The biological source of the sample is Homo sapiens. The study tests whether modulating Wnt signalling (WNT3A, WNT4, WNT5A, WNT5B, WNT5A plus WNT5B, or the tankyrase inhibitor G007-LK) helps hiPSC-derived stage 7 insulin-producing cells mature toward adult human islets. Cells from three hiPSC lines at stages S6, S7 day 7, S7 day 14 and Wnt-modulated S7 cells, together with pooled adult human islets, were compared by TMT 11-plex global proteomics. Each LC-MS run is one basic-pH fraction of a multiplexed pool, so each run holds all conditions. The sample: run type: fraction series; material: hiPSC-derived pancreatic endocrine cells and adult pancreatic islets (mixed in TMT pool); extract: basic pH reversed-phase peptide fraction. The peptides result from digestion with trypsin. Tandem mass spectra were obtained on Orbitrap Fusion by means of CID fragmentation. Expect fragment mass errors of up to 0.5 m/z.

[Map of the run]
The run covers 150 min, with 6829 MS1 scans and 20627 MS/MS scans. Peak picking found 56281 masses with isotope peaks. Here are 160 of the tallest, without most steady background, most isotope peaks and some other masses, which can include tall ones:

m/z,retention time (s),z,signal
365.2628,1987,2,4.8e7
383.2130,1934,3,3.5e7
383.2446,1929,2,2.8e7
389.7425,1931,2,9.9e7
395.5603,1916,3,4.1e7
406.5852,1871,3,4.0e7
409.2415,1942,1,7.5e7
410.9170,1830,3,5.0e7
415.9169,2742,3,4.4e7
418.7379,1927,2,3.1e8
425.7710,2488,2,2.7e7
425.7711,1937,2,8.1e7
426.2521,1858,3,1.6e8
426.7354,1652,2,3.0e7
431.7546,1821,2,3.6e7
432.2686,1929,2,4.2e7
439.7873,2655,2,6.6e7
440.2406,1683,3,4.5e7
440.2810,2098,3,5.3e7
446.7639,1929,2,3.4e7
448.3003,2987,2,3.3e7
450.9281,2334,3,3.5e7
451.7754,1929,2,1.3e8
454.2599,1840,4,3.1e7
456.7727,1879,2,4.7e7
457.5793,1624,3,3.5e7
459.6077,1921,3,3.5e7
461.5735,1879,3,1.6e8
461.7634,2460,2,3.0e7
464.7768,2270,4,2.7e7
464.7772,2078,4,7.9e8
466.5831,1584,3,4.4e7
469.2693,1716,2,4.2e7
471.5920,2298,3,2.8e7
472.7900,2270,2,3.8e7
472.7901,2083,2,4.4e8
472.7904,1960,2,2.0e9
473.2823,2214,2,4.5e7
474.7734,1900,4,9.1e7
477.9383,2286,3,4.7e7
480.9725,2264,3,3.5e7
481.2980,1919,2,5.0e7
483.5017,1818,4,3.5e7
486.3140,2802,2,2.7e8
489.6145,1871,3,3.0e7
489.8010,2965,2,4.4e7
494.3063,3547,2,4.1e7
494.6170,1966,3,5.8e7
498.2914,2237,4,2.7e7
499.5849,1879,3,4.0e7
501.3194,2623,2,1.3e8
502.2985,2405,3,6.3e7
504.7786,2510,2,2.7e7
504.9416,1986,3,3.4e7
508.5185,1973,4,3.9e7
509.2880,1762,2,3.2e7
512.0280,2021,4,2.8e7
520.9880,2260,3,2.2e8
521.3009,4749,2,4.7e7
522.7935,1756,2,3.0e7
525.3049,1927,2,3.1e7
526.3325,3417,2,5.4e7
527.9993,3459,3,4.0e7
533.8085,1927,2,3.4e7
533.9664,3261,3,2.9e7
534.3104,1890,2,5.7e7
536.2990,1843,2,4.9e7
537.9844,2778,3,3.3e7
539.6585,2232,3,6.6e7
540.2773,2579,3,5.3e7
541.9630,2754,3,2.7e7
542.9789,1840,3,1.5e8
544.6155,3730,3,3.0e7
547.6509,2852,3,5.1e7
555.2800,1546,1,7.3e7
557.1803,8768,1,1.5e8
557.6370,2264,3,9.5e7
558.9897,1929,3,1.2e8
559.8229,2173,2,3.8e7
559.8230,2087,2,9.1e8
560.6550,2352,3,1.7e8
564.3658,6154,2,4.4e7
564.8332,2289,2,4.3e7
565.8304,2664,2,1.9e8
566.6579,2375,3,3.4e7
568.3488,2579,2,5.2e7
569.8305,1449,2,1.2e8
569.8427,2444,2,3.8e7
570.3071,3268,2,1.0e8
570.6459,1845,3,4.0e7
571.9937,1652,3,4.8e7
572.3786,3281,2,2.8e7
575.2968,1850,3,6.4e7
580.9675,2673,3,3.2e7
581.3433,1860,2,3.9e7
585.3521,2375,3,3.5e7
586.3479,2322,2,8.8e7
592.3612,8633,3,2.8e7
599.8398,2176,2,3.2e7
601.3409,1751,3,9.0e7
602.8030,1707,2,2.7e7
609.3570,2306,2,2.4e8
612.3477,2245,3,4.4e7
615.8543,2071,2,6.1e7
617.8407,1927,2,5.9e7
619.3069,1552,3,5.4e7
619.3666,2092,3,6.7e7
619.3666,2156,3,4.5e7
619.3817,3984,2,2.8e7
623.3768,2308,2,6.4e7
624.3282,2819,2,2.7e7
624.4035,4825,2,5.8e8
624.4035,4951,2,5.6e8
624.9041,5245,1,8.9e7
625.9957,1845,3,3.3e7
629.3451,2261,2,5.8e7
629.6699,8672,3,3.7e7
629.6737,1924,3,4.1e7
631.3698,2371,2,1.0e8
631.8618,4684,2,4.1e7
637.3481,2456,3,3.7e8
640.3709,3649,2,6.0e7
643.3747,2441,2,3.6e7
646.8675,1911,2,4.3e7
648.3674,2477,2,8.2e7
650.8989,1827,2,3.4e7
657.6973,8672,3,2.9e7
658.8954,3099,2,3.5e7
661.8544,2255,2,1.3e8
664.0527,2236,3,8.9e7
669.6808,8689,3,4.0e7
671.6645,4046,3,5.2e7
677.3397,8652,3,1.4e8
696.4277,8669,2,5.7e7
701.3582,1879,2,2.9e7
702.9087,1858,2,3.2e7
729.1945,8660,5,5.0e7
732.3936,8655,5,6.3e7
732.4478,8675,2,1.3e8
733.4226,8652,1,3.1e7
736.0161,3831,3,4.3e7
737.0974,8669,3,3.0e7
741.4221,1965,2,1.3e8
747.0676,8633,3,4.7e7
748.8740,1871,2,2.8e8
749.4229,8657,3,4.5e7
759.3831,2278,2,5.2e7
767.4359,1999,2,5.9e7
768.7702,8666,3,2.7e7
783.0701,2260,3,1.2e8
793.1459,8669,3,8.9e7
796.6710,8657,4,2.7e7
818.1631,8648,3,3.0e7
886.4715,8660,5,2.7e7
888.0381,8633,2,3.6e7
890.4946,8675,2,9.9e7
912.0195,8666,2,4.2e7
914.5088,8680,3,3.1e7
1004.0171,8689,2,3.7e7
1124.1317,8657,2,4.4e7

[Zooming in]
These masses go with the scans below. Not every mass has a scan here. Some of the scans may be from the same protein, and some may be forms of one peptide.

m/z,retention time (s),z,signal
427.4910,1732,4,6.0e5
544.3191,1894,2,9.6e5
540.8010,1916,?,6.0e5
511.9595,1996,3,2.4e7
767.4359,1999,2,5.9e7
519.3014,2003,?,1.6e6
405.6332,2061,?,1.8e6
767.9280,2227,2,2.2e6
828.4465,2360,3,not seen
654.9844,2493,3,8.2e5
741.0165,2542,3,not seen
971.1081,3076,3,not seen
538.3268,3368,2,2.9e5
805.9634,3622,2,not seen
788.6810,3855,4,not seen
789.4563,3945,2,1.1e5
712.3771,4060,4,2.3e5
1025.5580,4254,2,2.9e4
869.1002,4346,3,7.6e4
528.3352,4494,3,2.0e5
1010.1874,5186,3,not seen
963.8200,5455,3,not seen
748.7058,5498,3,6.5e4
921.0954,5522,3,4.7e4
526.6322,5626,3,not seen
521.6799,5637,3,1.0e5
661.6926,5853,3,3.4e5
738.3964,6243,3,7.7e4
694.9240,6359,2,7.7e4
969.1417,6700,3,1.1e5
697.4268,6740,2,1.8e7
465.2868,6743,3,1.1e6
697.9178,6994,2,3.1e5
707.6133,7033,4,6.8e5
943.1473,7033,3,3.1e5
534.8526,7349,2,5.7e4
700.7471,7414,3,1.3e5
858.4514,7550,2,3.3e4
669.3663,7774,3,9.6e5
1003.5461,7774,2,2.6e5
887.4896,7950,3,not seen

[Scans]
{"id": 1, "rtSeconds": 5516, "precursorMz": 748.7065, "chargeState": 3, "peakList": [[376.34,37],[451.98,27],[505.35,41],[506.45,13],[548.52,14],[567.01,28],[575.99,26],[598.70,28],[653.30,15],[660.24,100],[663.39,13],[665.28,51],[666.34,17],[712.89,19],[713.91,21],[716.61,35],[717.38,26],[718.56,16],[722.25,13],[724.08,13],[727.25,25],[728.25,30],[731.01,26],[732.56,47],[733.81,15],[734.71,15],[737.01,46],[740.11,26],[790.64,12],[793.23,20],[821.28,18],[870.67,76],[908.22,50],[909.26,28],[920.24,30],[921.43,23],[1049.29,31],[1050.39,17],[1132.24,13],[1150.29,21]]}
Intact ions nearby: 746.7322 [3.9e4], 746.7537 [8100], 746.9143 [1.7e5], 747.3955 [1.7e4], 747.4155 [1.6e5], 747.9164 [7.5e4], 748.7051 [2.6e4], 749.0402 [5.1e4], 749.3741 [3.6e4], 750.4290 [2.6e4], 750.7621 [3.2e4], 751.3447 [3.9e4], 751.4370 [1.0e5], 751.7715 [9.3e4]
Interpretation: [TMT6plex]-QFQSTVETWDQC[Carbamidomethyl]EK[TMT6plex], almost certain
Protein: Nesprin-2 (SYNE2, Q8WXH0)
Assignments:
  870.67 y12²⁺ or b12²⁺
  665.28 y3
  908.22 y5
  505.35 y2
  376.34 y1
  1049.29 b7
  920.24 b6
  909.26 y5 13C
  598.70 y7²⁺
  575.99 b8²⁺
  1150.29 b8
  793.23 y4
  821.28 b5
  1050.39 b7 13C
  666.34 y3 13C
  506.45 y2 13C
  790.64 b11²⁺

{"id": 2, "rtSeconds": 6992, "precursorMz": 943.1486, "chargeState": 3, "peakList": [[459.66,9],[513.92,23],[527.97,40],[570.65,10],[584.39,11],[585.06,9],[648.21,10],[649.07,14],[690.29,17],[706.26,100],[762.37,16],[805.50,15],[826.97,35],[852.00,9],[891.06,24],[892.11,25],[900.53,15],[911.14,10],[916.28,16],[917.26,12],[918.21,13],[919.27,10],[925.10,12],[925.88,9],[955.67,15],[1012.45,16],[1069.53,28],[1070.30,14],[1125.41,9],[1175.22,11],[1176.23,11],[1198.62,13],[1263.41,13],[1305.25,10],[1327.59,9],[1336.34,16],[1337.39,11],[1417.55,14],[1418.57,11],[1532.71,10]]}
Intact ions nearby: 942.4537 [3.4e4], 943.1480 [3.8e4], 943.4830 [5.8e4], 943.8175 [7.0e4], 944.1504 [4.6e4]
Interpretation: [TMT6plex]-K[TMT6plex]MQAHIQDLEEQLDEEEGAR, almost certain
Protein: Myosin-10 (MYH10, P35580)
Assignments:
  706.26 b8²⁺
  527.97 b5²⁺
  826.97 b10²⁺
  1069.53 b14²⁺
  690.29 y6
  762.37 b9²⁺
  1012.45 b13²⁺
  955.67 b12²⁺ or y16²⁺
  805.50 y7
  900.53 b4-NH3
  1417.55 y12
  918.21 y8
  1263.41 b17²⁺
  1198.62 b16²⁺
  1418.57 y12 13C
  584.39 b6²⁺
  648.21 b7²⁺
  1532.71 y13
  919.27 y8 13C
  1327.59 b19²⁺
  459.66 y8²⁺ or b4²⁺

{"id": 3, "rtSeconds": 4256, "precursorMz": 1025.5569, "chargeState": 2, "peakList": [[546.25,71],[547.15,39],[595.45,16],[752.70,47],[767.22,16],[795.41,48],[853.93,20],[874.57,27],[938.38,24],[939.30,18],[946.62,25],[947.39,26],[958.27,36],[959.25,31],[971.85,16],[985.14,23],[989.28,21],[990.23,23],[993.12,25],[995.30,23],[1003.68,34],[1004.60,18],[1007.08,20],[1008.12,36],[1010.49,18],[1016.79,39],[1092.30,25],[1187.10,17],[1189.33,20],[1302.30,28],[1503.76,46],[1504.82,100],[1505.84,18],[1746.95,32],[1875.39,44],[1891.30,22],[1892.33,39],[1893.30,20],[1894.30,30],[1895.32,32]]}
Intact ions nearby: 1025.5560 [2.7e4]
Interpretation: unassigned

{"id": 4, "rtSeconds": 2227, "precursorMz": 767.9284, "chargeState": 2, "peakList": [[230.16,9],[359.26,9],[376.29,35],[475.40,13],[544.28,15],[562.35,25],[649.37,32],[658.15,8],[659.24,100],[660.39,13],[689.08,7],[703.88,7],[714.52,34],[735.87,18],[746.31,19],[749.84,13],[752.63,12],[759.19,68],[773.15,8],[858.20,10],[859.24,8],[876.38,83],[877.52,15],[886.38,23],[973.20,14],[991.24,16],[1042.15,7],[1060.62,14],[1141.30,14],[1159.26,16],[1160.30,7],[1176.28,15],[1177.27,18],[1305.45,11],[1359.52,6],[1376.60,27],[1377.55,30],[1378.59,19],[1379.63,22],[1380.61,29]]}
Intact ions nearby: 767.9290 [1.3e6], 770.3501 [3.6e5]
Interpretation: [TMT6plex]-Q[Deamidated]GQDNLSSVK[TMT6plex], highly likely
Protein: Endoplasmic reticulum resident protein 29 (ERP29, P30040)
Assignments:
  659.24 b4
  876.38 y6
  759.19 prec-H2O²⁺
  376.29 y1
  649.37 y4
  562.35 y3
  886.38 b6
  544.28 b3
  877.52 y6 13C
  973.20 b7
  1060.62 b8
  475.40 y2
  660.39 b4 13C
  359.26 b1 or y1-NH3
  773.15 b5

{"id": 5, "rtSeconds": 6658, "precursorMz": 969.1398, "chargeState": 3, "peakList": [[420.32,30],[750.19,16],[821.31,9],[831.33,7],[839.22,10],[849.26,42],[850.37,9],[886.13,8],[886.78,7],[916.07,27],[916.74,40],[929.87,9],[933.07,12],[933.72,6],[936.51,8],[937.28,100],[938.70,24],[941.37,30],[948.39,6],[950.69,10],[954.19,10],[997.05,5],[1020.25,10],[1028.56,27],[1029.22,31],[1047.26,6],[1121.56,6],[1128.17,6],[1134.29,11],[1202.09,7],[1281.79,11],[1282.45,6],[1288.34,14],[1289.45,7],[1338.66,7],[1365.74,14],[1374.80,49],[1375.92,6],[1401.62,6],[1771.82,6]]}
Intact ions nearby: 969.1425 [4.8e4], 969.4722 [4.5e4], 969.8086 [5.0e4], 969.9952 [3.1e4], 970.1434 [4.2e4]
Interpretation: [TMT6plex]-LC[Carbamidomethyl]C[Carbamidomethyl]SVPTSPATTIC[Carbamidomethyl]SSDK[TMT6plex]FC[Carbamidomethyl]R, almost certain
Assignments:
  937.28 y5-NH3
  849.26 b5
  420.32 y4²⁺
  1028.56 y16²⁺
  750.19 b4
  1365.74 b20²⁺
  1288.34 y8
  933.07 b15²⁺
  1134.29 b8
  1281.79 y20²⁺
  954.19 y5
  1020.25 y16-NH3²⁺ or y16-H2O²⁺
  839.22 y4
  821.31 y4-H2O or a5
  850.37 b5 13C
  929.87 y14²⁺
  886.13 y13²⁺
  1289.45 y8 13C
  831.33 b5-H2O
  1202.09 y19²⁺
  1128.17 y7
  1401.62 y9
  1771.82 y13
  1047.26 b7

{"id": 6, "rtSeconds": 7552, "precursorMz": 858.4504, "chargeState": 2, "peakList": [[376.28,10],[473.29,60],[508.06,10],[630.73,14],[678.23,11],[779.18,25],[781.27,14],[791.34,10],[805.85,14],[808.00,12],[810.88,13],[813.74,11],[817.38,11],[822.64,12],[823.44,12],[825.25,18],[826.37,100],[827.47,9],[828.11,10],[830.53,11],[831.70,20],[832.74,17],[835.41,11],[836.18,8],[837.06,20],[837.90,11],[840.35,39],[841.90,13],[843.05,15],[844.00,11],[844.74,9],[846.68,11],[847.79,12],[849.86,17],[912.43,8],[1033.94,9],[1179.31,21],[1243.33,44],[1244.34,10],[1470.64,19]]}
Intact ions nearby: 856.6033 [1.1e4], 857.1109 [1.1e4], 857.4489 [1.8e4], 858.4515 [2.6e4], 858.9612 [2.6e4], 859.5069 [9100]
Interpretation: [TMT6plex]-NDLQQWIEVDAR, about even
Protein: Inactive carboxypeptidase-like protein X2 (CPXM2, Q8N436), if the peptide is right
Assignments:
  1470.64 b10

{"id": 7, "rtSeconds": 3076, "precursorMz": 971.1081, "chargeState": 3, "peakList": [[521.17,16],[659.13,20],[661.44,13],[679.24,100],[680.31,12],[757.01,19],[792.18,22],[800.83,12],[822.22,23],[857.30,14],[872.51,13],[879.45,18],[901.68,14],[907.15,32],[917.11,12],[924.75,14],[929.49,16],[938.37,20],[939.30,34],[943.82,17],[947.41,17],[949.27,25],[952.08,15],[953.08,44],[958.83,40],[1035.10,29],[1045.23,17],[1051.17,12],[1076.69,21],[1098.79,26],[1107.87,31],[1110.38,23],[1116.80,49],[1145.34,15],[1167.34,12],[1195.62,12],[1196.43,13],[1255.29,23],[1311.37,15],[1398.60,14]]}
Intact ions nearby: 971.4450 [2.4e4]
Interpretation: [TMT6plex]-IGTASYGSGSGGSSGGGSGYQDLGTSDSGR, highly likely
Protein: Leucine zipper putative tumor suppressor 3 (LZTS3, O60299)
Assignments:
  679.24 y7
  1116.80 b23²⁺
  939.30 b20²⁺
  907.15 y9
  1107.87 b23-H2O²⁺
  1035.10 y10
  1110.38 b10
  1255.29 y12
  822.22 b6
  792.18 y8
  659.13 b5
  757.01 b16²⁺ or y16²⁺
  879.45 b7
  1045.23 y24²⁺
  521.17 y5
  1145.34 b24²⁺
  1311.37 b13
  857.30 b19²⁺
  901.68 y20²⁺
  1398.60 b14
  872.51 y19²⁺
  1196.43 a12 or b25²⁺
  800.83 y17²⁺
  1167.34 b11
  680.31 y7 13C

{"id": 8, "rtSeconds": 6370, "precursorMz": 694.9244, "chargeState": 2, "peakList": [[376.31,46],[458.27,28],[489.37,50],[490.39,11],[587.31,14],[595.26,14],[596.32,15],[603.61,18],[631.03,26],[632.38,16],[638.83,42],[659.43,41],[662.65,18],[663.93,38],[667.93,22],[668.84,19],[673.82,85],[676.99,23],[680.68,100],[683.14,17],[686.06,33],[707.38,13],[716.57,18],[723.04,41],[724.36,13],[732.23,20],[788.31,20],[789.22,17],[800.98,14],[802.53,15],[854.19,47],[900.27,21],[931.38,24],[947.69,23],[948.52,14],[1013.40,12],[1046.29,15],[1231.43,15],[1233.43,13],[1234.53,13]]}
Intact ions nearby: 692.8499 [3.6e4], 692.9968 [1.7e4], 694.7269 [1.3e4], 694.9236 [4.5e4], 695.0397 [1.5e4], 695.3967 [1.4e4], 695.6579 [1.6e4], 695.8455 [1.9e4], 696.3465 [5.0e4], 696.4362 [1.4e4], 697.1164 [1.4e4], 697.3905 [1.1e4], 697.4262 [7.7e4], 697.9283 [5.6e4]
Interpretation: [TMT6plex]-LDEEALLK[TMT6plex], almost certain
Protein: U4/U6.U5 tri-snRNP-associated protein 1 (SART1, O43290)
Assignments:
  673.82 y4
  489.37 y2
  376.31 y1
  686.06 prec-H2O²⁺
  458.27 b2
  931.38 y6
  716.57 b4
  802.53 y5
  587.31 b3
  1013.40 b7
  490.39 y2 13C

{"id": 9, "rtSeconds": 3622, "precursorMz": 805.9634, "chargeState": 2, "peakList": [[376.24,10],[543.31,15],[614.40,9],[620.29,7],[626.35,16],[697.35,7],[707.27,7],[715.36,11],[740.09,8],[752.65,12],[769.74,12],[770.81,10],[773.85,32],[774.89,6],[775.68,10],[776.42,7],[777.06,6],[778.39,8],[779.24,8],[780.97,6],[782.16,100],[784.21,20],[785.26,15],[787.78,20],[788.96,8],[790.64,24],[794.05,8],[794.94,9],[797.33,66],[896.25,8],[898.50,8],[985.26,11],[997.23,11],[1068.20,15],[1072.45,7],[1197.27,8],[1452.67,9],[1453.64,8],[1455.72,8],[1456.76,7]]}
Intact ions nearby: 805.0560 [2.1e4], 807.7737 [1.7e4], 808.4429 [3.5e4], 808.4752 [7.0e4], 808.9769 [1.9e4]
Interpretation: [TMT6plex]-ALQ[Deamidated]ATVGNSYK[TMT6plex], almost certain
Protein: Lysosome-associated membrane glycoprotein 1 (LAMP1, P11279)
Assignments:
  797.33 y5
  626.35 y3
  543.31 b3
  985.26 b8
  715.36 b5
  997.23 y7
  376.24 y1
  614.40 b4
  779.24 y5-H2O
  896.25 y6
  740.09 y4
  697.35 b5-H2O
  1072.45 b9

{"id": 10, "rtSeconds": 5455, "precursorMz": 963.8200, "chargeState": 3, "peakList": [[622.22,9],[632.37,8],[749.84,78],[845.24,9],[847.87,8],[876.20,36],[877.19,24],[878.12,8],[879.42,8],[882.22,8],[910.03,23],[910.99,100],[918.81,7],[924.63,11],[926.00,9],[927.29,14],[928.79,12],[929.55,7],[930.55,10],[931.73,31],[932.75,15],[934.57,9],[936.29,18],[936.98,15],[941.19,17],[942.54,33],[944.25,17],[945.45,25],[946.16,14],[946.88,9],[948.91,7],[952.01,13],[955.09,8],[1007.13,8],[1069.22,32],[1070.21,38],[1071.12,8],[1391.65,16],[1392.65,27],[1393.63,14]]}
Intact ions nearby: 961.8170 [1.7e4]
Interpretation: not identified

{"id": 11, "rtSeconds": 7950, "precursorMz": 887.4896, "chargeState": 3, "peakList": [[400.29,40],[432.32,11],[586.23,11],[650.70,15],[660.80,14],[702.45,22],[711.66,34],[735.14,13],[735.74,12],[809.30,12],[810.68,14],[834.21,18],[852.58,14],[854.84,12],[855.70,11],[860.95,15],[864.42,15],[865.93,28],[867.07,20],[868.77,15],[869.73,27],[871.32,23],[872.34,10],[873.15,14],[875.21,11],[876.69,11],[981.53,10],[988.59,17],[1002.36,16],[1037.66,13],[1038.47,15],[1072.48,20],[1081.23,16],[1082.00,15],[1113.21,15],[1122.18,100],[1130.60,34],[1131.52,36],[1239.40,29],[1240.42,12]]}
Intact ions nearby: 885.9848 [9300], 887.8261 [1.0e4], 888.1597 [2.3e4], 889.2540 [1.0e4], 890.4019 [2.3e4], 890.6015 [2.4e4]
Interpretation: [TMT6plex]-AAIHQILTENTPVSEQLSVPQR, highly likely
Protein: Tudor and KH domain-containing protein (TDRKH, Q9Y2W6)
Assignments:
  1122.18 b19-H2O²⁺
  400.29 y3
  1131.52 b19²⁺
  711.66 b11²⁺
  702.45 b11-H2O²⁺
  1038.47 b17²⁺
  660.80 b10²⁺
  586.23 y5
  432.32 b6²⁺
  981.53 b16²⁺

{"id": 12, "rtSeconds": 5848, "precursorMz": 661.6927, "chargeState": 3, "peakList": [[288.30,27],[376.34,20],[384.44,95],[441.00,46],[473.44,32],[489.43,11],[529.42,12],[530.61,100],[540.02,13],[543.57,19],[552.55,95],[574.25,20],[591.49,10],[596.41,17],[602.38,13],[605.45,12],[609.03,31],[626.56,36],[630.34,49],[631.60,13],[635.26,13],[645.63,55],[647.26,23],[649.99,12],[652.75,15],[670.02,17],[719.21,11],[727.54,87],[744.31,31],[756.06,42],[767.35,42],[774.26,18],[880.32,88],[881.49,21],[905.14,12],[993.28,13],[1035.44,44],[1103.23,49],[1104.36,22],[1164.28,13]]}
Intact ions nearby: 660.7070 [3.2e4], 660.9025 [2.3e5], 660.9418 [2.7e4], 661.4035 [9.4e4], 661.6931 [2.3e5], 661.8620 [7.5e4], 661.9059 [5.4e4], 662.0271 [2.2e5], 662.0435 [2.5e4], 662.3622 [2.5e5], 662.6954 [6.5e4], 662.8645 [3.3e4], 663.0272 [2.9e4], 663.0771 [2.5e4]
Interpretation: [TMT6plex]-GETIHIPTMEN[Deamidated]GPK[TMT6plex], almost certain
Protein: Branched-chain-amino-acid aminotransferase, cytosolic (BCAT1, P54687)
Assignments:
  384.44 b5²⁺
  552.55 y8²⁺
  880.32 b6
  727.54 b11²⁺
  645.63 y4
  630.34 b4
  441.00 b6²⁺
  767.35 b5
  756.06 b12²⁺
  473.44 y2
  609.03 y9²⁺
  881.49 b6 13C
  376.34 y1
  774.26 y5
  670.02 b10²⁺
  596.41 b9-H2O²⁺
  602.38 a4
  540.02 b8²⁺
  605.45 b9²⁺
  489.43 b7²⁺

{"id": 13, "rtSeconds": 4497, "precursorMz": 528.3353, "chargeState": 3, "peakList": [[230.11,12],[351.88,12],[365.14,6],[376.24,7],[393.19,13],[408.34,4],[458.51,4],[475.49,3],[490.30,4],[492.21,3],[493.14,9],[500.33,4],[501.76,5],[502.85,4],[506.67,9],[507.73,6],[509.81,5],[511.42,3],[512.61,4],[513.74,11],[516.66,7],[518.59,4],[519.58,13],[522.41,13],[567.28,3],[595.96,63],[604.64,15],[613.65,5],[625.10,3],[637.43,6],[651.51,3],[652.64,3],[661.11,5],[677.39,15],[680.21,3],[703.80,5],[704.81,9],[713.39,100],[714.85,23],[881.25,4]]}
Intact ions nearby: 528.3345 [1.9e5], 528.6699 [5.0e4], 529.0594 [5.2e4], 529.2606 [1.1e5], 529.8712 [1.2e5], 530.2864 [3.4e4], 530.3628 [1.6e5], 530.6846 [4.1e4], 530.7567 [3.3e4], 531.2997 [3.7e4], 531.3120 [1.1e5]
Interpretation: [TMT6plex]-YPNVFK[TMT6plex]K[TMT6plex], highly likely
Protein: S-adenosylhomocysteine hydrolase-like protein 1 (AHCYL1, O43865)
Assignments:
  595.96 y6²⁺
  604.64 b6²⁺
  393.19 b1
  522.41 prec-H2O³⁺
  376.24 y1

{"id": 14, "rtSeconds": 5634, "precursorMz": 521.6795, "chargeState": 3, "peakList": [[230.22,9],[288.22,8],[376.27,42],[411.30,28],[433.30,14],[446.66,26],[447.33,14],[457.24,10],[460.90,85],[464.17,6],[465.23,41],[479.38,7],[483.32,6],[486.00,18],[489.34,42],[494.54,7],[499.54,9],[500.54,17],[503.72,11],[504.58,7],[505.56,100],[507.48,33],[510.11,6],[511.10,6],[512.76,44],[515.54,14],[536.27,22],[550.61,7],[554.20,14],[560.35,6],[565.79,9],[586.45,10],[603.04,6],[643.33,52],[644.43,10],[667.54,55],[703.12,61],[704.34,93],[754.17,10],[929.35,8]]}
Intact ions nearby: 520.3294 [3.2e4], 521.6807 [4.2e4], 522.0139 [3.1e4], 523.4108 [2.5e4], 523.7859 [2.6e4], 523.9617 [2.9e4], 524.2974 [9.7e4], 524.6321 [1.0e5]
Interpretation: [TMT6plex]-SFK[TMT6plex]VPLGK[TMT6plex], almost certain
Protein: Abasic site processing protein HMCES (HMCES, Q96FZ2)
Assignments:
  460.90 b4²⁺
  643.33 y4
  376.27 y1
  411.30 b3²⁺
  500.54 b5-H2O²⁺
  433.30 y2
  644.43 y4 13C
  565.79 b6²⁺
  550.61 y6²⁺
  464.17 b2

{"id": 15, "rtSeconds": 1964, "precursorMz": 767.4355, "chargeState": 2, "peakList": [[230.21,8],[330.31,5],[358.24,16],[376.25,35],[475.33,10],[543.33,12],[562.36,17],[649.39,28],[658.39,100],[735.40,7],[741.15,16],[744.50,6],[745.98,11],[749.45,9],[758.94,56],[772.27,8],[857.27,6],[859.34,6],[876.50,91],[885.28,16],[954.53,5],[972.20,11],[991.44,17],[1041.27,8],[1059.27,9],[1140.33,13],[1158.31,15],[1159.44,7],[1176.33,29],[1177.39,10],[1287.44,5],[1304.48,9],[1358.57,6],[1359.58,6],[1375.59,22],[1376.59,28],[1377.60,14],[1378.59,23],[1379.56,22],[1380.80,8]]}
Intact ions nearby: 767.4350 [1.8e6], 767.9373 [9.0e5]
Against scan 4, the neutral mass is about 0.99 Da lighter. Recurring here: scan 4's y1, y2, y3, y4 and y6.
Interpretation: [TMT6plex]-QGQDNLSSVK[TMT6plex], almost certain
Protein: Endoplasmic reticulum resident protein 29 (ERP29, P30040)
Assignments:
  658.39 b4
  876.50 y6
  376.25 y1
  1176.33 y9
  649.39 y4
  991.44 y7
  562.36 y3
  885.28 b6
  358.24 b1
  543.33 b3
  475.33 y2
  1177.39 y9 13C
  1059.27 b8
  772.27 b5
  1041.27 b8-H2O
  744.50 y5-H2O
  859.34 y6-NH3
  330.31 a1
  954.53 b7-H2O

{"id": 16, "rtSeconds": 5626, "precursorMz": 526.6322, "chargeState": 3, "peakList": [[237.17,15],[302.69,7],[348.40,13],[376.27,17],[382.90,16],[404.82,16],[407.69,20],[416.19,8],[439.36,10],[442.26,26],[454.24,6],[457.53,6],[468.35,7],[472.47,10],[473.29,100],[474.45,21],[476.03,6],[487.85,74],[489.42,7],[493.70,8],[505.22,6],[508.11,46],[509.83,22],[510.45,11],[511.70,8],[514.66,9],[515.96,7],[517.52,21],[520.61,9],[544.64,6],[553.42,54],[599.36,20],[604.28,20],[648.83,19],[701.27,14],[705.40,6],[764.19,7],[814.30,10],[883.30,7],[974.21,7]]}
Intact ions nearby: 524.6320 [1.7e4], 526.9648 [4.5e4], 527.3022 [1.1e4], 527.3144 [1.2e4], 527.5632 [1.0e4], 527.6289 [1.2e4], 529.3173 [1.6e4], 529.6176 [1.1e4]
Interpretation: [TMT6plex]-SSPSIIC[Carbamidomethyl]MPK[TMT6plex], almost certain
Protein: CCR4-NOT transcription complex subunit 2 (CNOT2, Q9NZN8)
Assignments:
  473.29 y2
  487.85 b7²⁺
  553.42 b8²⁺
  474.45 y2 13C
  604.28 y3
  407.69 b6²⁺
  376.27 y1
  382.90 y4²⁺
  237.17 y2²⁺
  701.27 b5
  814.30 b6
  439.36 y5²⁺
  520.61 prec-H2O³⁺
  764.19 y4
  302.69 y3²⁺

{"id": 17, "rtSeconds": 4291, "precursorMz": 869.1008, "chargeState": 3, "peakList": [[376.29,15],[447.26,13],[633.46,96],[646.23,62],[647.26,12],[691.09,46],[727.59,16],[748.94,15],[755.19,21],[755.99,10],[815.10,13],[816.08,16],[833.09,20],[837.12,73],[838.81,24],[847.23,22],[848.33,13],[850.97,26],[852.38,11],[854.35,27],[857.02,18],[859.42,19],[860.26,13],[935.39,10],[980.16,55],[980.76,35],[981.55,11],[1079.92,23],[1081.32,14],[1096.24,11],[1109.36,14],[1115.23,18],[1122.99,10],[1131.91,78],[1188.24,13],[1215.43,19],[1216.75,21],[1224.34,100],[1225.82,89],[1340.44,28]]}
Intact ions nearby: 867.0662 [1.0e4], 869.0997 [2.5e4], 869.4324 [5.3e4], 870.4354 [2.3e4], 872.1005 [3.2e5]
Interpretation: [TMT6plex]-ITSDFSSEEDRSSSC[Carbamidomethyl]LQAK[TMT6plex], almost certain
Protein: Nesprin-2 (SYNE2, Q8WXH0)
Assignments:
  633.46 y9²⁺
  1131.91 y18²⁺
  646.23 b4
  980.16 y15²⁺
  691.09 y10²⁺
  1340.44 b10
  854.35 y13-H2O²⁺
  1079.92 b17²⁺
  755.19 y11²⁺ or y18³⁺
  376.29 y1
  748.94 b11²⁺
  1081.32 y17²⁺
  1109.36 y8
  447.26 y2
  647.26 b4 13C
  852.38 a6
  1122.99 y18-H2O²⁺
  935.39 y6

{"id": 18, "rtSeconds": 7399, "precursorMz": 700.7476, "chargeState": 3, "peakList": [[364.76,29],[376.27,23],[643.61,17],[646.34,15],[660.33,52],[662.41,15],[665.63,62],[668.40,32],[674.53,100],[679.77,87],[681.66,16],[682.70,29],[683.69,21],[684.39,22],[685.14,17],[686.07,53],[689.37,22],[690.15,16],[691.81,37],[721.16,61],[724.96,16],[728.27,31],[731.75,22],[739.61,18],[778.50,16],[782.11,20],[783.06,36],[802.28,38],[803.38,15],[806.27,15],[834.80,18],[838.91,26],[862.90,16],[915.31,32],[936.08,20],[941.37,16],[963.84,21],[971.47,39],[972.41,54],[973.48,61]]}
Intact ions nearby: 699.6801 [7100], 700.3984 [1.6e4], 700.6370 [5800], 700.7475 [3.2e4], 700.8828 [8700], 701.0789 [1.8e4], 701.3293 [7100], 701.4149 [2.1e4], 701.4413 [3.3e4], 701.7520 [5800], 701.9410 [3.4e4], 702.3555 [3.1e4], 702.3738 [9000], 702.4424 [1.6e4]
Interpretation: [TMT6plex]-AMLDAALVQTEPVK[TMT6plex]R, almost certain
Protein: Pleckstrin homology domain-containing family A member 5 (PLEKHA5, Q9HAU0)
Assignments:
  721.16 y11²⁺
  660.33 b4
  802.28 b6
  915.31 b7
  728.27 y4
  364.76 y4²⁺
  963.84 b14²⁺
  834.80 y13²⁺
  685.14 y10²⁺
  941.37 y6-NH3
  778.50 y12²⁺
  803.38 b6 13C

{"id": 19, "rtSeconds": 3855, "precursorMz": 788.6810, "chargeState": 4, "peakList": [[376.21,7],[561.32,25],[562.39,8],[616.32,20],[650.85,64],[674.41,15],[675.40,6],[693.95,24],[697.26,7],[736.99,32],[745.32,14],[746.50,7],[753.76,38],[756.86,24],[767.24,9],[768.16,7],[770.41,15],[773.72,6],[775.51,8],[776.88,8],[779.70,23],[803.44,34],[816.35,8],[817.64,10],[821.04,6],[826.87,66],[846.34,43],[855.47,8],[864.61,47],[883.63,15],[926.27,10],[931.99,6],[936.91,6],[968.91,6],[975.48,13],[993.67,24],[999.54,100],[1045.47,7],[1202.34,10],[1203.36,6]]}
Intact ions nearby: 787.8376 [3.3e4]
Interpretation: [TMT6plex]-DVGDTC[Carbamidomethyl]SVGK[TMT6plex]K[TMT6plex]DEEQAALGQK[TMT6plex], almost certain
Protein: Lysine-rich nucleolar protein 1 (KNOP1, Q1ED39)
Assignments:
  826.87 b17³⁺
  864.61 b18³⁺
  846.34 y17³⁺
  803.44 b16³⁺
  736.99 b14³⁺
  561.32 y3
  693.95 b13³⁺
  779.70 b15³⁺
  616.32 b4
  674.41 y4
  883.63 b19³⁺
  745.32 y5
  975.48 b12²⁺
  926.27 b20³⁺
  562.39 y3 13C
  816.35 y6
  1045.47 b8-H2O
  697.26 y13³⁺
  746.50 y5 13C
  376.21 y1
  675.40 y4 13C

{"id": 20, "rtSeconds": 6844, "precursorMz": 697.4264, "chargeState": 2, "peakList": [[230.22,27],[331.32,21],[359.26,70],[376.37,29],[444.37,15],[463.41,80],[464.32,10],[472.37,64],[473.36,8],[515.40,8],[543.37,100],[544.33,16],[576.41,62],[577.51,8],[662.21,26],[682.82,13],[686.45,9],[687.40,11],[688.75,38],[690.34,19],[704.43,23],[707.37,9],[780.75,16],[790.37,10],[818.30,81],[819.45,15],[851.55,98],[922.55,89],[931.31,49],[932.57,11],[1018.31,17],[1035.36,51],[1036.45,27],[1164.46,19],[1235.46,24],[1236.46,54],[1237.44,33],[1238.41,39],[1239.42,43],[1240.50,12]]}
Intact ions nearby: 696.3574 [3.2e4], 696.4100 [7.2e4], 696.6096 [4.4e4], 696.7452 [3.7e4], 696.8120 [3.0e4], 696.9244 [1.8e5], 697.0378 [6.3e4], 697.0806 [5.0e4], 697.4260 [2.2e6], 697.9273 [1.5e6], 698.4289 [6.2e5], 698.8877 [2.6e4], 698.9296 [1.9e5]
Interpretation: [TMT6plex]-ELAFQISK[TMT6plex], almost certain
Protein: Spliceosome RNA helicase DDX39B (DDX39B, Q13838) (or a close relative)
Assignments:
  543.37 b3
  851.55 y5
  922.55 y6
  818.30 b5
  463.41 y2
  359.26 b1
  472.37 b2
  576.41 y3
  1035.36 y7
  931.31 b6
  688.75 prec-H2O²⁺
  376.37 y1
  1036.45 y7 13C
  704.43 y4
  331.32 a1
  690.34 b4
  544.33 b3 13C
  819.45 b5 13C
  444.37 a2
  687.40 y4-NH3
  464.32 y2 13C
  686.45 y4-H2O
  473.36 b2 13C
  515.40 a3
  577.51 y3 13C

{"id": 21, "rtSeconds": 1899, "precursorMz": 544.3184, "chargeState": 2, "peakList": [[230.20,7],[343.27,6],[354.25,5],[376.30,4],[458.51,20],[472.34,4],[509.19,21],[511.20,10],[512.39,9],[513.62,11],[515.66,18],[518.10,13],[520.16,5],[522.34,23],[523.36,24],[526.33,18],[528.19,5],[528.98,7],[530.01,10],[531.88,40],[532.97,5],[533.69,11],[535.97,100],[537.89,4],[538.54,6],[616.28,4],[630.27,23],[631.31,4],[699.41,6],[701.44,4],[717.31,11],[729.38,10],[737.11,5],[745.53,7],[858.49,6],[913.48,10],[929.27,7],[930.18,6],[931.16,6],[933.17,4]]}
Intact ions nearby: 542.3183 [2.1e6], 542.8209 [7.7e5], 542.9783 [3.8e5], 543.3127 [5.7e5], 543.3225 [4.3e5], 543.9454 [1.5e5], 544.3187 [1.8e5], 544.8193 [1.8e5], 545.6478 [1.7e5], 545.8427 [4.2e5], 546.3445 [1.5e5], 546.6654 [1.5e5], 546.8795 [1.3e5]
Interpretation: [TMT6plex]-LDGTTPVR, almost certain
Protein: Ubiquitin carboxyl-terminal hydrolase 32 (USP32, Q8NFA0) (or a close relative)
Assignments:
  630.27 y6
  458.51 b2
  717.31 b5
  913.48 b7
  745.53 y7
  343.27 b1
  699.41 b5-H2O
  354.25 y3-NH3
  472.34 y4
  616.28 b4
  631.31 y6 13C

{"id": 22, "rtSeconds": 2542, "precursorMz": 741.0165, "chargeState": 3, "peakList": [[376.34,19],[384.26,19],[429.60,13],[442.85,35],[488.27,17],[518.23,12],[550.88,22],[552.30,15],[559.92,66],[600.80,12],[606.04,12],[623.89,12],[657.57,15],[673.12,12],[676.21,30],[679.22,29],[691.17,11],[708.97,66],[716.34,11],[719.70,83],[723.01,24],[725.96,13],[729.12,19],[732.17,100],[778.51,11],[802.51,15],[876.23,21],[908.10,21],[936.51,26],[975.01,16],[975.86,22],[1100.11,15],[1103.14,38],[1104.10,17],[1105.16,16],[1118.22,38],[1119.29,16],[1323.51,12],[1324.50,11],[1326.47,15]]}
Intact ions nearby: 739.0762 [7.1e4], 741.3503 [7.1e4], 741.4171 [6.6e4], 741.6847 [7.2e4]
Interpretation: [TMT6plex]-QC[Carbamidomethyl]PTC[Carbamidomethyl]VQPLGTC[Carbamidomethyl]SSGSPR, highly likely
Protein: CD177 antigen (CD177, Q8N6Q3)
Assignments:
  559.92 y11²⁺
  1103.14 b7
  1118.22 y11
  908.10 y9
  876.23 b5
  1104.10 b7 13C
  975.01 b6 or b16²⁺
  1119.29 y11 13C
  657.57 b9²⁺
  623.89 y12²⁺
  673.12 y13²⁺

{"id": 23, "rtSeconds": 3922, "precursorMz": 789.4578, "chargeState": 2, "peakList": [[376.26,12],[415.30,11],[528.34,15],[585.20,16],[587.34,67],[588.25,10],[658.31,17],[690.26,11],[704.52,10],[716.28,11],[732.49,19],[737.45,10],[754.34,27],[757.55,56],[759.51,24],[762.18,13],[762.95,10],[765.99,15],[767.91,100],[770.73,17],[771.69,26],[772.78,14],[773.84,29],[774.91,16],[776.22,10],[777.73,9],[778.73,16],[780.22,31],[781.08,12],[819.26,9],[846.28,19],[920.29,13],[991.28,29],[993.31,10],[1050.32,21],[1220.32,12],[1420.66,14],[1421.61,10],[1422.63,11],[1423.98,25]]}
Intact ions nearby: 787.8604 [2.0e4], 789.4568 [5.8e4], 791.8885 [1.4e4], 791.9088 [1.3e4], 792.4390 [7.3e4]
Interpretation: [TMT6plex]-GAGLGFSTAPNK[TMT6plex], almost certain
Protein: Lysine-rich nucleolar protein 1 (KNOP1, Q1ED39)
Assignments:
  587.34 y3
  780.22 prec-H2O²⁺
  991.28 b9
  759.51 y5
  1050.32 y8
  732.49 b6
  846.28 y6
  658.31 y4
  585.20 b5
  528.34 b4
  920.29 b8
  376.26 y1
  1220.32 y10
  415.30 b3
  993.31 y7
  588.25 y3 13C
  819.26 b7

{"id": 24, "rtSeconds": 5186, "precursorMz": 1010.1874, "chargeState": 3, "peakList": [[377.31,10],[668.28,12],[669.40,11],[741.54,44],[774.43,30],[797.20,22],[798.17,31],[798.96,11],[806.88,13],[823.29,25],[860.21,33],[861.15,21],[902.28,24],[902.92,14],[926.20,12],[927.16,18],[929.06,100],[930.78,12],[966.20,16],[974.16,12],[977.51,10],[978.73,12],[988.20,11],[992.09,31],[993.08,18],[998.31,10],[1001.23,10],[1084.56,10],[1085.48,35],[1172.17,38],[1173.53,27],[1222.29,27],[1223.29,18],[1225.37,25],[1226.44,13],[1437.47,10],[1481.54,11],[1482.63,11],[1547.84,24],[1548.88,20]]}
Interpretation: [TMT6plex]-RATLGPTPTTPPQPPDPSQPPPGPMQH, highly likely
Protein: E3 ubiquitin-protein ligase PPP1R11 (PPP1R11, O60927)
Assignments:
  929.06 b16²⁺
  741.54 y14²⁺
  1172.17 y11
  1085.48 b19²⁺
  860.21 y8
  774.43 b13²⁺
  1173.53 b21-NH3²⁺ or b21-H2O²⁺
  1225.37 b10
  823.29 b14²⁺
  902.28 y17²⁺
  861.15 y8 13C
  1226.44 b10 13C
  926.20 b7
  1482.63 y14 13C
  988.20 y9
  1481.54 y14
  1437.47 b26²⁺
  977.51 b17²⁺

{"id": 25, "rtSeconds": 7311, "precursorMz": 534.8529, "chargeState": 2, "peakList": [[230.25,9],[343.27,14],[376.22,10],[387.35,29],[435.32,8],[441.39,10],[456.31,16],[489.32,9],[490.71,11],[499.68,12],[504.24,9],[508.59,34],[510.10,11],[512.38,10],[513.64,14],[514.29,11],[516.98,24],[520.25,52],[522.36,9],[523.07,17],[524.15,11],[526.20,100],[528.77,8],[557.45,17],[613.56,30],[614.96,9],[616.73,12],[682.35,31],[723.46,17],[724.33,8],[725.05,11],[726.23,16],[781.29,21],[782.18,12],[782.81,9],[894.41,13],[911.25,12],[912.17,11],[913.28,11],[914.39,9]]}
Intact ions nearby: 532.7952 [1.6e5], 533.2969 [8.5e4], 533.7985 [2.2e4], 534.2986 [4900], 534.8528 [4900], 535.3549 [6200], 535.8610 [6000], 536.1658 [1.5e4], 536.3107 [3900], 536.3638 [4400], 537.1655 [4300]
Interpretation: [TMT6plex]-LLPEVLR, more likely than not
Protein: Solute carrier family 22 member 17 (SLC22A17, Q8WUG5), if the peptide is right
Assignments:
  526.20 prec-H2O²⁺
  682.35 b4
  387.35 y3
  781.29 b5
  456.31 b2
  726.23 y6
  343.27 b1
  894.41 b6
  782.18 b5 13C

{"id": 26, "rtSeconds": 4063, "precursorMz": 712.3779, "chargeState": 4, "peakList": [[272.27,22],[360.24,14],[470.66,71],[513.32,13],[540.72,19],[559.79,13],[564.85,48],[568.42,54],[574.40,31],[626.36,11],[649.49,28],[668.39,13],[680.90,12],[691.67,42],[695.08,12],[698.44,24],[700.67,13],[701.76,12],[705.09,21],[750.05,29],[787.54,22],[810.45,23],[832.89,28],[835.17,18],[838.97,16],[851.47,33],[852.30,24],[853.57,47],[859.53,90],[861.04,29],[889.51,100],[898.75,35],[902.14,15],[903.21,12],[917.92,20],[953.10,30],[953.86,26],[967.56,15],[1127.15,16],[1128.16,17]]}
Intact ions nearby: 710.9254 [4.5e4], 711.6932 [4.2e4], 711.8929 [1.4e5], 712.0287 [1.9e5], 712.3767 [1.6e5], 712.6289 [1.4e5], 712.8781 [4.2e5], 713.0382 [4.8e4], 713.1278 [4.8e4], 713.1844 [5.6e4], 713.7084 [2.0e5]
Interpretation: [TMT6plex]-DPALC[Carbamidomethyl]QHK[TMT6plex]PLTPQGDELSEPR, highly likely
Protein: Ubiquitin carboxyl-terminal hydrolase 32 (USP32, Q8NFA0)
Assignments:
  859.53 b19³⁺
  898.75 y14²⁺
  851.47 b11-H2O²⁺
  574.40 b11³⁺
  272.27 y2
  705.09 b8²⁺
  513.32 b3
  668.39 b14³⁺
  626.36 b4

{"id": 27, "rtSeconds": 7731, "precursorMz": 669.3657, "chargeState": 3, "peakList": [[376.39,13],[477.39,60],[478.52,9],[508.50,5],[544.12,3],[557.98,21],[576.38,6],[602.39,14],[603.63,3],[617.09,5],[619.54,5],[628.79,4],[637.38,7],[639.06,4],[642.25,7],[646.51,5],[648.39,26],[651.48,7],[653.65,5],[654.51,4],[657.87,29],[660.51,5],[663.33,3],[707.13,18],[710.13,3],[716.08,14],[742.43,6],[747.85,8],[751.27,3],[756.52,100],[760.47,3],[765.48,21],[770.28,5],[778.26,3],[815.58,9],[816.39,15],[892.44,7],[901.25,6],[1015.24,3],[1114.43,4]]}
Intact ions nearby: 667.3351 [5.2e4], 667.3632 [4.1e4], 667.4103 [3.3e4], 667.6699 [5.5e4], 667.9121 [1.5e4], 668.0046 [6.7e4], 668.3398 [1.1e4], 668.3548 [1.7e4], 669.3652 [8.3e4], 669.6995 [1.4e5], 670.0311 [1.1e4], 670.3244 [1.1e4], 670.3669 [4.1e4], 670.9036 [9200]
Interpretation: [TMT6plex]-LC[Carbamidomethyl]VPAMNVNDSVTK[TMT6plex], almost certain
Protein: S-adenosylhomocysteine hydrolase-like protein 1 (AHCYL1, O43865) (or a close relative)
Assignments:
  756.52 b12-H2O²⁺
  477.39 y2
  765.48 b12²⁺
  557.98 b8²⁺
  707.13 b11-H2O²⁺
  816.39 b13²⁺
  716.08 b11²⁺
  602.39 b3
  376.39 y1
  478.52 y2 13C
  892.44 y6
  576.38 y3
  770.28 b5
  508.50 b7²⁺
  1114.43 b8
  760.47 y5-H2O

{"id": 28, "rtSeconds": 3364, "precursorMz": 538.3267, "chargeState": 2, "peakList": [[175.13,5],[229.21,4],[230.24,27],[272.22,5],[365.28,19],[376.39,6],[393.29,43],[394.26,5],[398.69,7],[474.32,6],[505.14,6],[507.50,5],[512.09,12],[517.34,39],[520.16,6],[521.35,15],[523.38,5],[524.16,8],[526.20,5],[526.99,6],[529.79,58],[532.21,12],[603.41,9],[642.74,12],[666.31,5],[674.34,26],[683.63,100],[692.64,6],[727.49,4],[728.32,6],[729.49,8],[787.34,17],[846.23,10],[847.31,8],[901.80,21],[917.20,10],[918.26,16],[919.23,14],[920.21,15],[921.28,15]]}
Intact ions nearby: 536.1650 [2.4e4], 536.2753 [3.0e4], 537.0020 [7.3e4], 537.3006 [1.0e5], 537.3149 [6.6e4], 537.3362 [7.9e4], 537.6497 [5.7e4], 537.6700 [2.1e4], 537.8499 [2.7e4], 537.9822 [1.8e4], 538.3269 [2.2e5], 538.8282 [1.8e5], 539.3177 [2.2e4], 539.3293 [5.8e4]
Interpretation: [TMT6plex]-YPLALNR, highly likely
Protein: Acyl-coenzyme A thioesterase 8 (ACOT8, O14734)
Assignments:
  683.63 y6
  529.79 prec-H2O²⁺
  393.29 b1
  674.34 b4
  901.80 b6
  365.28 a1
  787.34 b5
  603.41 b3
  666.31 y6-NH3
  272.22 y2-NH3
  175.13 y1
  394.26 b1 13C

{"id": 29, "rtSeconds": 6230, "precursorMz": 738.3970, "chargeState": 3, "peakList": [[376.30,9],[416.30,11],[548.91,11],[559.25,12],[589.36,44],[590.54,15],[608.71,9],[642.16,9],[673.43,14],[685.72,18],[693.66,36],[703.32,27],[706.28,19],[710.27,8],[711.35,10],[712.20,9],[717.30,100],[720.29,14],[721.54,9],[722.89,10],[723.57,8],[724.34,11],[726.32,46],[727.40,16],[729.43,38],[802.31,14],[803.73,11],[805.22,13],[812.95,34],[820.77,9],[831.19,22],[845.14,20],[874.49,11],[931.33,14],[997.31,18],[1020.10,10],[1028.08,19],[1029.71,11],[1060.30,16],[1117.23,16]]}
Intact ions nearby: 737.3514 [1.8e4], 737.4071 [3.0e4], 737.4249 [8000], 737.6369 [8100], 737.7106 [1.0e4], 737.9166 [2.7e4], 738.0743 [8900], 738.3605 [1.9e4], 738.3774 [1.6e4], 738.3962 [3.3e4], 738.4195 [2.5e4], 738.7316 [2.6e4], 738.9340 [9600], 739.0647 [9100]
Interpretation: [TMT6plex]-TTQLEEGEVGTLHPVFAR, highly likely
Protein: KICSTOR complex protein SZT2 (SZT2, Q5T011)
Assignments:
  726.32 y6
  589.36 y5
  812.95 b13²⁺
  706.28 y13²⁺
  997.31 y9
  727.40 y6 13C
  590.54 y5 13C
  802.31 b5
  673.43 b4
  931.33 b6
  548.91 y10²⁺
  1020.10 b17²⁺
  642.16 y12²⁺
  608.71 b9²⁺

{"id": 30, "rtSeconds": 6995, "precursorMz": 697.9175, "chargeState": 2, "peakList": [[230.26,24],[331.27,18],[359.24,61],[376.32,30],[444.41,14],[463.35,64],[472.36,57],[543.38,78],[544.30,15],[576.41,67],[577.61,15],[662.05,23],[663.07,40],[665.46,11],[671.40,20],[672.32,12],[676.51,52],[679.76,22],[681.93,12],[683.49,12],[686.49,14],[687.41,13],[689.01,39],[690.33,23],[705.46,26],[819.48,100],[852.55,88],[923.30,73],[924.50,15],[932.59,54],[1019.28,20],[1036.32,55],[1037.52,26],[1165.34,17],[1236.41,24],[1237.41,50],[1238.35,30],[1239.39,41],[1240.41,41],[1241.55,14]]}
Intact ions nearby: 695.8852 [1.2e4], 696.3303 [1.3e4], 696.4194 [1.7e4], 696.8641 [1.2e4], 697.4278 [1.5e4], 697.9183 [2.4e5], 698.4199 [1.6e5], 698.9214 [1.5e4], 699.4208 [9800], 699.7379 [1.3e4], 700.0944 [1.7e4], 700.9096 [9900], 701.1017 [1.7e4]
Against scan 20, this peptide measures about 0.98 Da heavier. The peaks in common include scan 20's b1, b2, b3, b4, y1, y2 and y3.
Interpretation: [TMT6plex]-ELAFQ[Deamidated]ISK[TMT6plex], almost certain
Protein: Spliceosome RNA helicase DDX39B (DDX39B, Q13838) (or a close relative)
Assignments:
  819.48 b5
  852.55 y5
  543.38 b3
  576.41 y3
  463.35 y2
  359.24 b1
  472.36 b2
  932.59 b6
  689.01 prec-H2O²⁺
  376.32 y1
  705.46 y4
  690.33 b4
  331.27 a1
  544.30 b3 13C
  577.61 y3 13C
  444.41 a2

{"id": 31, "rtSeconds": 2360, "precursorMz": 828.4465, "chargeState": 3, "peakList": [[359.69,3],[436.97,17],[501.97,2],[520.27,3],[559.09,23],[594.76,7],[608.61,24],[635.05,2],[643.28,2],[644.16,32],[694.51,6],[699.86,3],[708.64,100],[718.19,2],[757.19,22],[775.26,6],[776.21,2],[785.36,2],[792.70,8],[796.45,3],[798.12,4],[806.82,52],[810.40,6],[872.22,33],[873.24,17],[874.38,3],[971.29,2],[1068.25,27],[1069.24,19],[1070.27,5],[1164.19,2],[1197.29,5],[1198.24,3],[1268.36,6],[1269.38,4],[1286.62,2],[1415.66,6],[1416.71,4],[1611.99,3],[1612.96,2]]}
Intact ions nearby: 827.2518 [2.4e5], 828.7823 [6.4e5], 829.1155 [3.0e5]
Interpretation: [TMT6plex]-EK[TMT6plex]GAASNVAEPVPGPTGGSSGR, almost certain
Protein: Fibroblast growth factor-binding protein 3 (FGFBP3, Q8TAT2)
Assignments:
  708.64 b10²⁺
  806.82 b12²⁺
  872.22 y10
  644.16 b9²⁺
  1068.25 y12
  608.61 b8²⁺
  559.09 b7²⁺
  757.19 y9-H2O or b11²⁺
  1069.24 y12 13C
  436.97 y10²⁺
  873.24 y10 13C
  775.26 y9
  1268.36 y14
  1415.66 b10
  1197.29 y13
  1269.38 y14 13C
  1416.71 b10 13C
  359.69 y8²⁺
  1198.24 y13 13C
  520.27 y6
  776.21 y9 13C
  718.19 y8
  1286.62 b9
  971.29 y11

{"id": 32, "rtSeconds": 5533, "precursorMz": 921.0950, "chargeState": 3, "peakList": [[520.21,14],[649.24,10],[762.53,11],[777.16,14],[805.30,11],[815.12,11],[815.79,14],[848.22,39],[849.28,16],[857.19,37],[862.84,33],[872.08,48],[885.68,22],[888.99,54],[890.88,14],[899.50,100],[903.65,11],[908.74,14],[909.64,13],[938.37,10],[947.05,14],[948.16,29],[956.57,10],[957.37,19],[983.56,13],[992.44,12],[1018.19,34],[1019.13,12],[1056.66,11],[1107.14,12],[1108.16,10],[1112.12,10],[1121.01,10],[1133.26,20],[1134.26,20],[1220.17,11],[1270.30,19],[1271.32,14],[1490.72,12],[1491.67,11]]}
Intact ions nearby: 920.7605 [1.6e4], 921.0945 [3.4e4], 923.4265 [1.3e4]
Interpretation: C[Carbamidomethyl]FEK[TMT6plex]NEAIQAAHDAVAQEGQC[Carbamidomethyl]R, highly likely
Protein: Ubiquitin carboxyl-terminal hydrolase isozyme L1 (UCHL1, P09936)
Assignments:
  872.08 b13²⁺
  848.22 y7
  1018.19 y9
  862.84 y16²⁺
  1133.26 y10
  1270.30 y11
  957.37 b15²⁺
  849.28 y7 13C
  947.05 y8
  1271.32 y11 13C
  520.21 y4
  777.16 y6
  1019.13 y9 13C
  1056.66 b17²⁺
  815.12 b12²⁺
  649.24 y5

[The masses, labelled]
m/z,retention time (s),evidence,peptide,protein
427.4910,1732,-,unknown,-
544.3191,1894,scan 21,[TMT6plex]-LDGTTPVR,USP32 (or a close relative)
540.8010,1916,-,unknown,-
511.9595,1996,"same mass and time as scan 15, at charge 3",[TMT6plex]-QGQDNLSSVK[TMT6plex],ERP29
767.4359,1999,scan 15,[TMT6plex]-QGQDNLSSVK[TMT6plex],ERP29
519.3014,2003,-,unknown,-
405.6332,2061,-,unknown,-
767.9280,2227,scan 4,[TMT6plex]-Q[Deamidated]GQDNLSSVK[TMT6plex],ERP29
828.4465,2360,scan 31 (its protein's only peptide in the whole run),[TMT6plex]-EK[TMT6plex]GAASNVAEPVPGPTGGSSGR,FGFBP3 (rests on one peptide)
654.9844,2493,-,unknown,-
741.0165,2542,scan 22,[TMT6plex]-QC[Carbamidomethyl]PTC[Carbamidomethyl]VQPLGTC[Carbamidomethyl]SSGSPR,CD177
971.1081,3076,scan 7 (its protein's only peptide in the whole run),[TMT6plex]-IGTASYGSGSGGSSGGGSGYQDLGTSDSGR,LZTS3 (rests on one peptide)
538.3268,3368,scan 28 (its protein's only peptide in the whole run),[TMT6plex]-YPLALNR,ACOT8 (rests on one peptide)
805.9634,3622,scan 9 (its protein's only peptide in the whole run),[TMT6plex]-ALQ[Deamidated]ATVGNSYK[TMT6plex],LAMP1 (rests on one peptide)
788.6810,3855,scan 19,[TMT6plex]-DVGDTC[Carbamidomethyl]SVGK[TMT6plex]K[TMT6plex]DEEQAALGQK[TMT6plex],KNOP1
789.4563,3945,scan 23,[TMT6plex]-GAGLGFSTAPNK[TMT6plex],KNOP1
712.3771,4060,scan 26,[TMT6plex]-DPALC[Carbamidomethyl]QHK[TMT6plex]PLTPQGDELSEPR,USP32
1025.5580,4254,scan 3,unknown,-
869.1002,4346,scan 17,[TMT6plex]-ITSDFSSEEDRSSSC[Carbamidomethyl]LQAK[TMT6plex],SYNE2
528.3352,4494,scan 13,[TMT6plex]-YPNVFK[TMT6plex]K[TMT6plex],AHCYL1
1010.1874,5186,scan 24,[TMT6plex]-RATLGPTPTTPPQPPDPSQPPPGPMQH,PPP1R11
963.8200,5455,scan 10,unknown,-
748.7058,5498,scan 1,[TMT6plex]-QFQSTVETWDQC[Carbamidomethyl]EK[TMT6plex],SYNE2
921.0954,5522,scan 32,C[Carbamidomethyl]FEK[TMT6plex]NEAIQAAHDAVAQEGQC[Carbamidomethyl]R,UCHL1
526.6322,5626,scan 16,[TMT6plex]-SSPSIIC[Carbamidomethyl]MPK[TMT6plex],CNOT2
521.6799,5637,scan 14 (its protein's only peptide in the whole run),[TMT6plex]-SFK[TMT6plex]VPLGK[TMT6plex],HMCES (rests on one peptide)
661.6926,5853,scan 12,[TMT6plex]-GETIHIPTMEN[Deamidated]GPK[TMT6plex],BCAT1
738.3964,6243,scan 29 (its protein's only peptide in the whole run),[TMT6plex]-TTQLEEGEVGTLHPVFAR,SZT2 (rests on one peptide)
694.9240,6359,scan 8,[TMT6plex]-LDEEALLK[TMT6plex],SART1
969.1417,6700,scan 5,[TMT6plex]-LC[Carbamidomethyl]C[Carbamidomethyl]SVPTSPATTIC[Carbamidomethyl]SSDK[TMT6plex]FC[Carbamidomethyl]R,-
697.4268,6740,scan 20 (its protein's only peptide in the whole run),[TMT6plex]-ELAFQISK[TMT6plex],DDX39B (or a close relative) (rests on one peptide)
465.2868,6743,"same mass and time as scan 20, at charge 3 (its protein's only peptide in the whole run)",[TMT6plex]-ELAFQISK[TMT6plex],DDX39B (or a close relative) (rests on one peptide)
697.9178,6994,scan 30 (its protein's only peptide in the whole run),[TMT6plex]-ELAFQ[Deamidated]ISK[TMT6plex],DDX39B (or a close relative) (rests on one peptide)
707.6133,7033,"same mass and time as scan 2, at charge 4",[TMT6plex]-K[TMT6plex]MQAHIQDLEEQLDEEEGAR,MYH10
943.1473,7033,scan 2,[TMT6plex]-K[TMT6plex]MQAHIQDLEEQLDEEEGAR,MYH10
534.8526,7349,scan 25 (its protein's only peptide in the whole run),[TMT6plex]-LLPEVLR (uncertain),"SLC22A17, if the peptide is right (rests on one peptide)"
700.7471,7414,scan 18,[TMT6plex]-AMLDAALVQTEPVK[TMT6plex]R,PLEKHA5
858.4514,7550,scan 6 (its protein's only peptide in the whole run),[TMT6plex]-NDLQQWIEVDAR (uncertain),"CPXM2, if the peptide is right (rests on one peptide)"
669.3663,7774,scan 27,[TMT6plex]-LC[Carbamidomethyl]VPAMNVNDSVTK[TMT6plex],AHCYL1 (or a close relative)
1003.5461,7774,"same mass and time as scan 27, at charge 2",[TMT6plex]-LC[Carbamidomethyl]VPAMNVNDSVTK[TMT6plex],AHCYL1 (or a close relative)
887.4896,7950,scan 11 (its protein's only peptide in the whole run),[TMT6plex]-AAIHQILTENTPVSEQLSVPQR,TDRKH (rests on one peptide)

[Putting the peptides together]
- Scans 1 and 17: 2 peptides of Nesprin-2 (SYNE2, Q8WXH0). These scans cover residues 1137-1155 and 5804-5817 of its 6885 residues.
- Scans 13 and 27: 2 peptides of S-adenosylhomocysteine hydrolase-like protein 1 (AHCYL1, O43865). These scans cover residues 241-247 and 271-284 of its 530 residues. 1 of the peptides could also come from a close relative.
- Scans 19 and 23: 2 peptides of Lysine-rich nucleolar protein 1 (KNOP1, Q1ED39). These scans cover residues 179-199 and 431-442 of its 458 residues.
- Scans 21 and 26: 2 peptides of Ubiquitin carboxyl-terminal hydrolase 32 (USP32, Q8NFA0). These scans cover residues 928-935 and 1316-1336 of its 1604 residues. 1 of the peptides could also come from a close relative.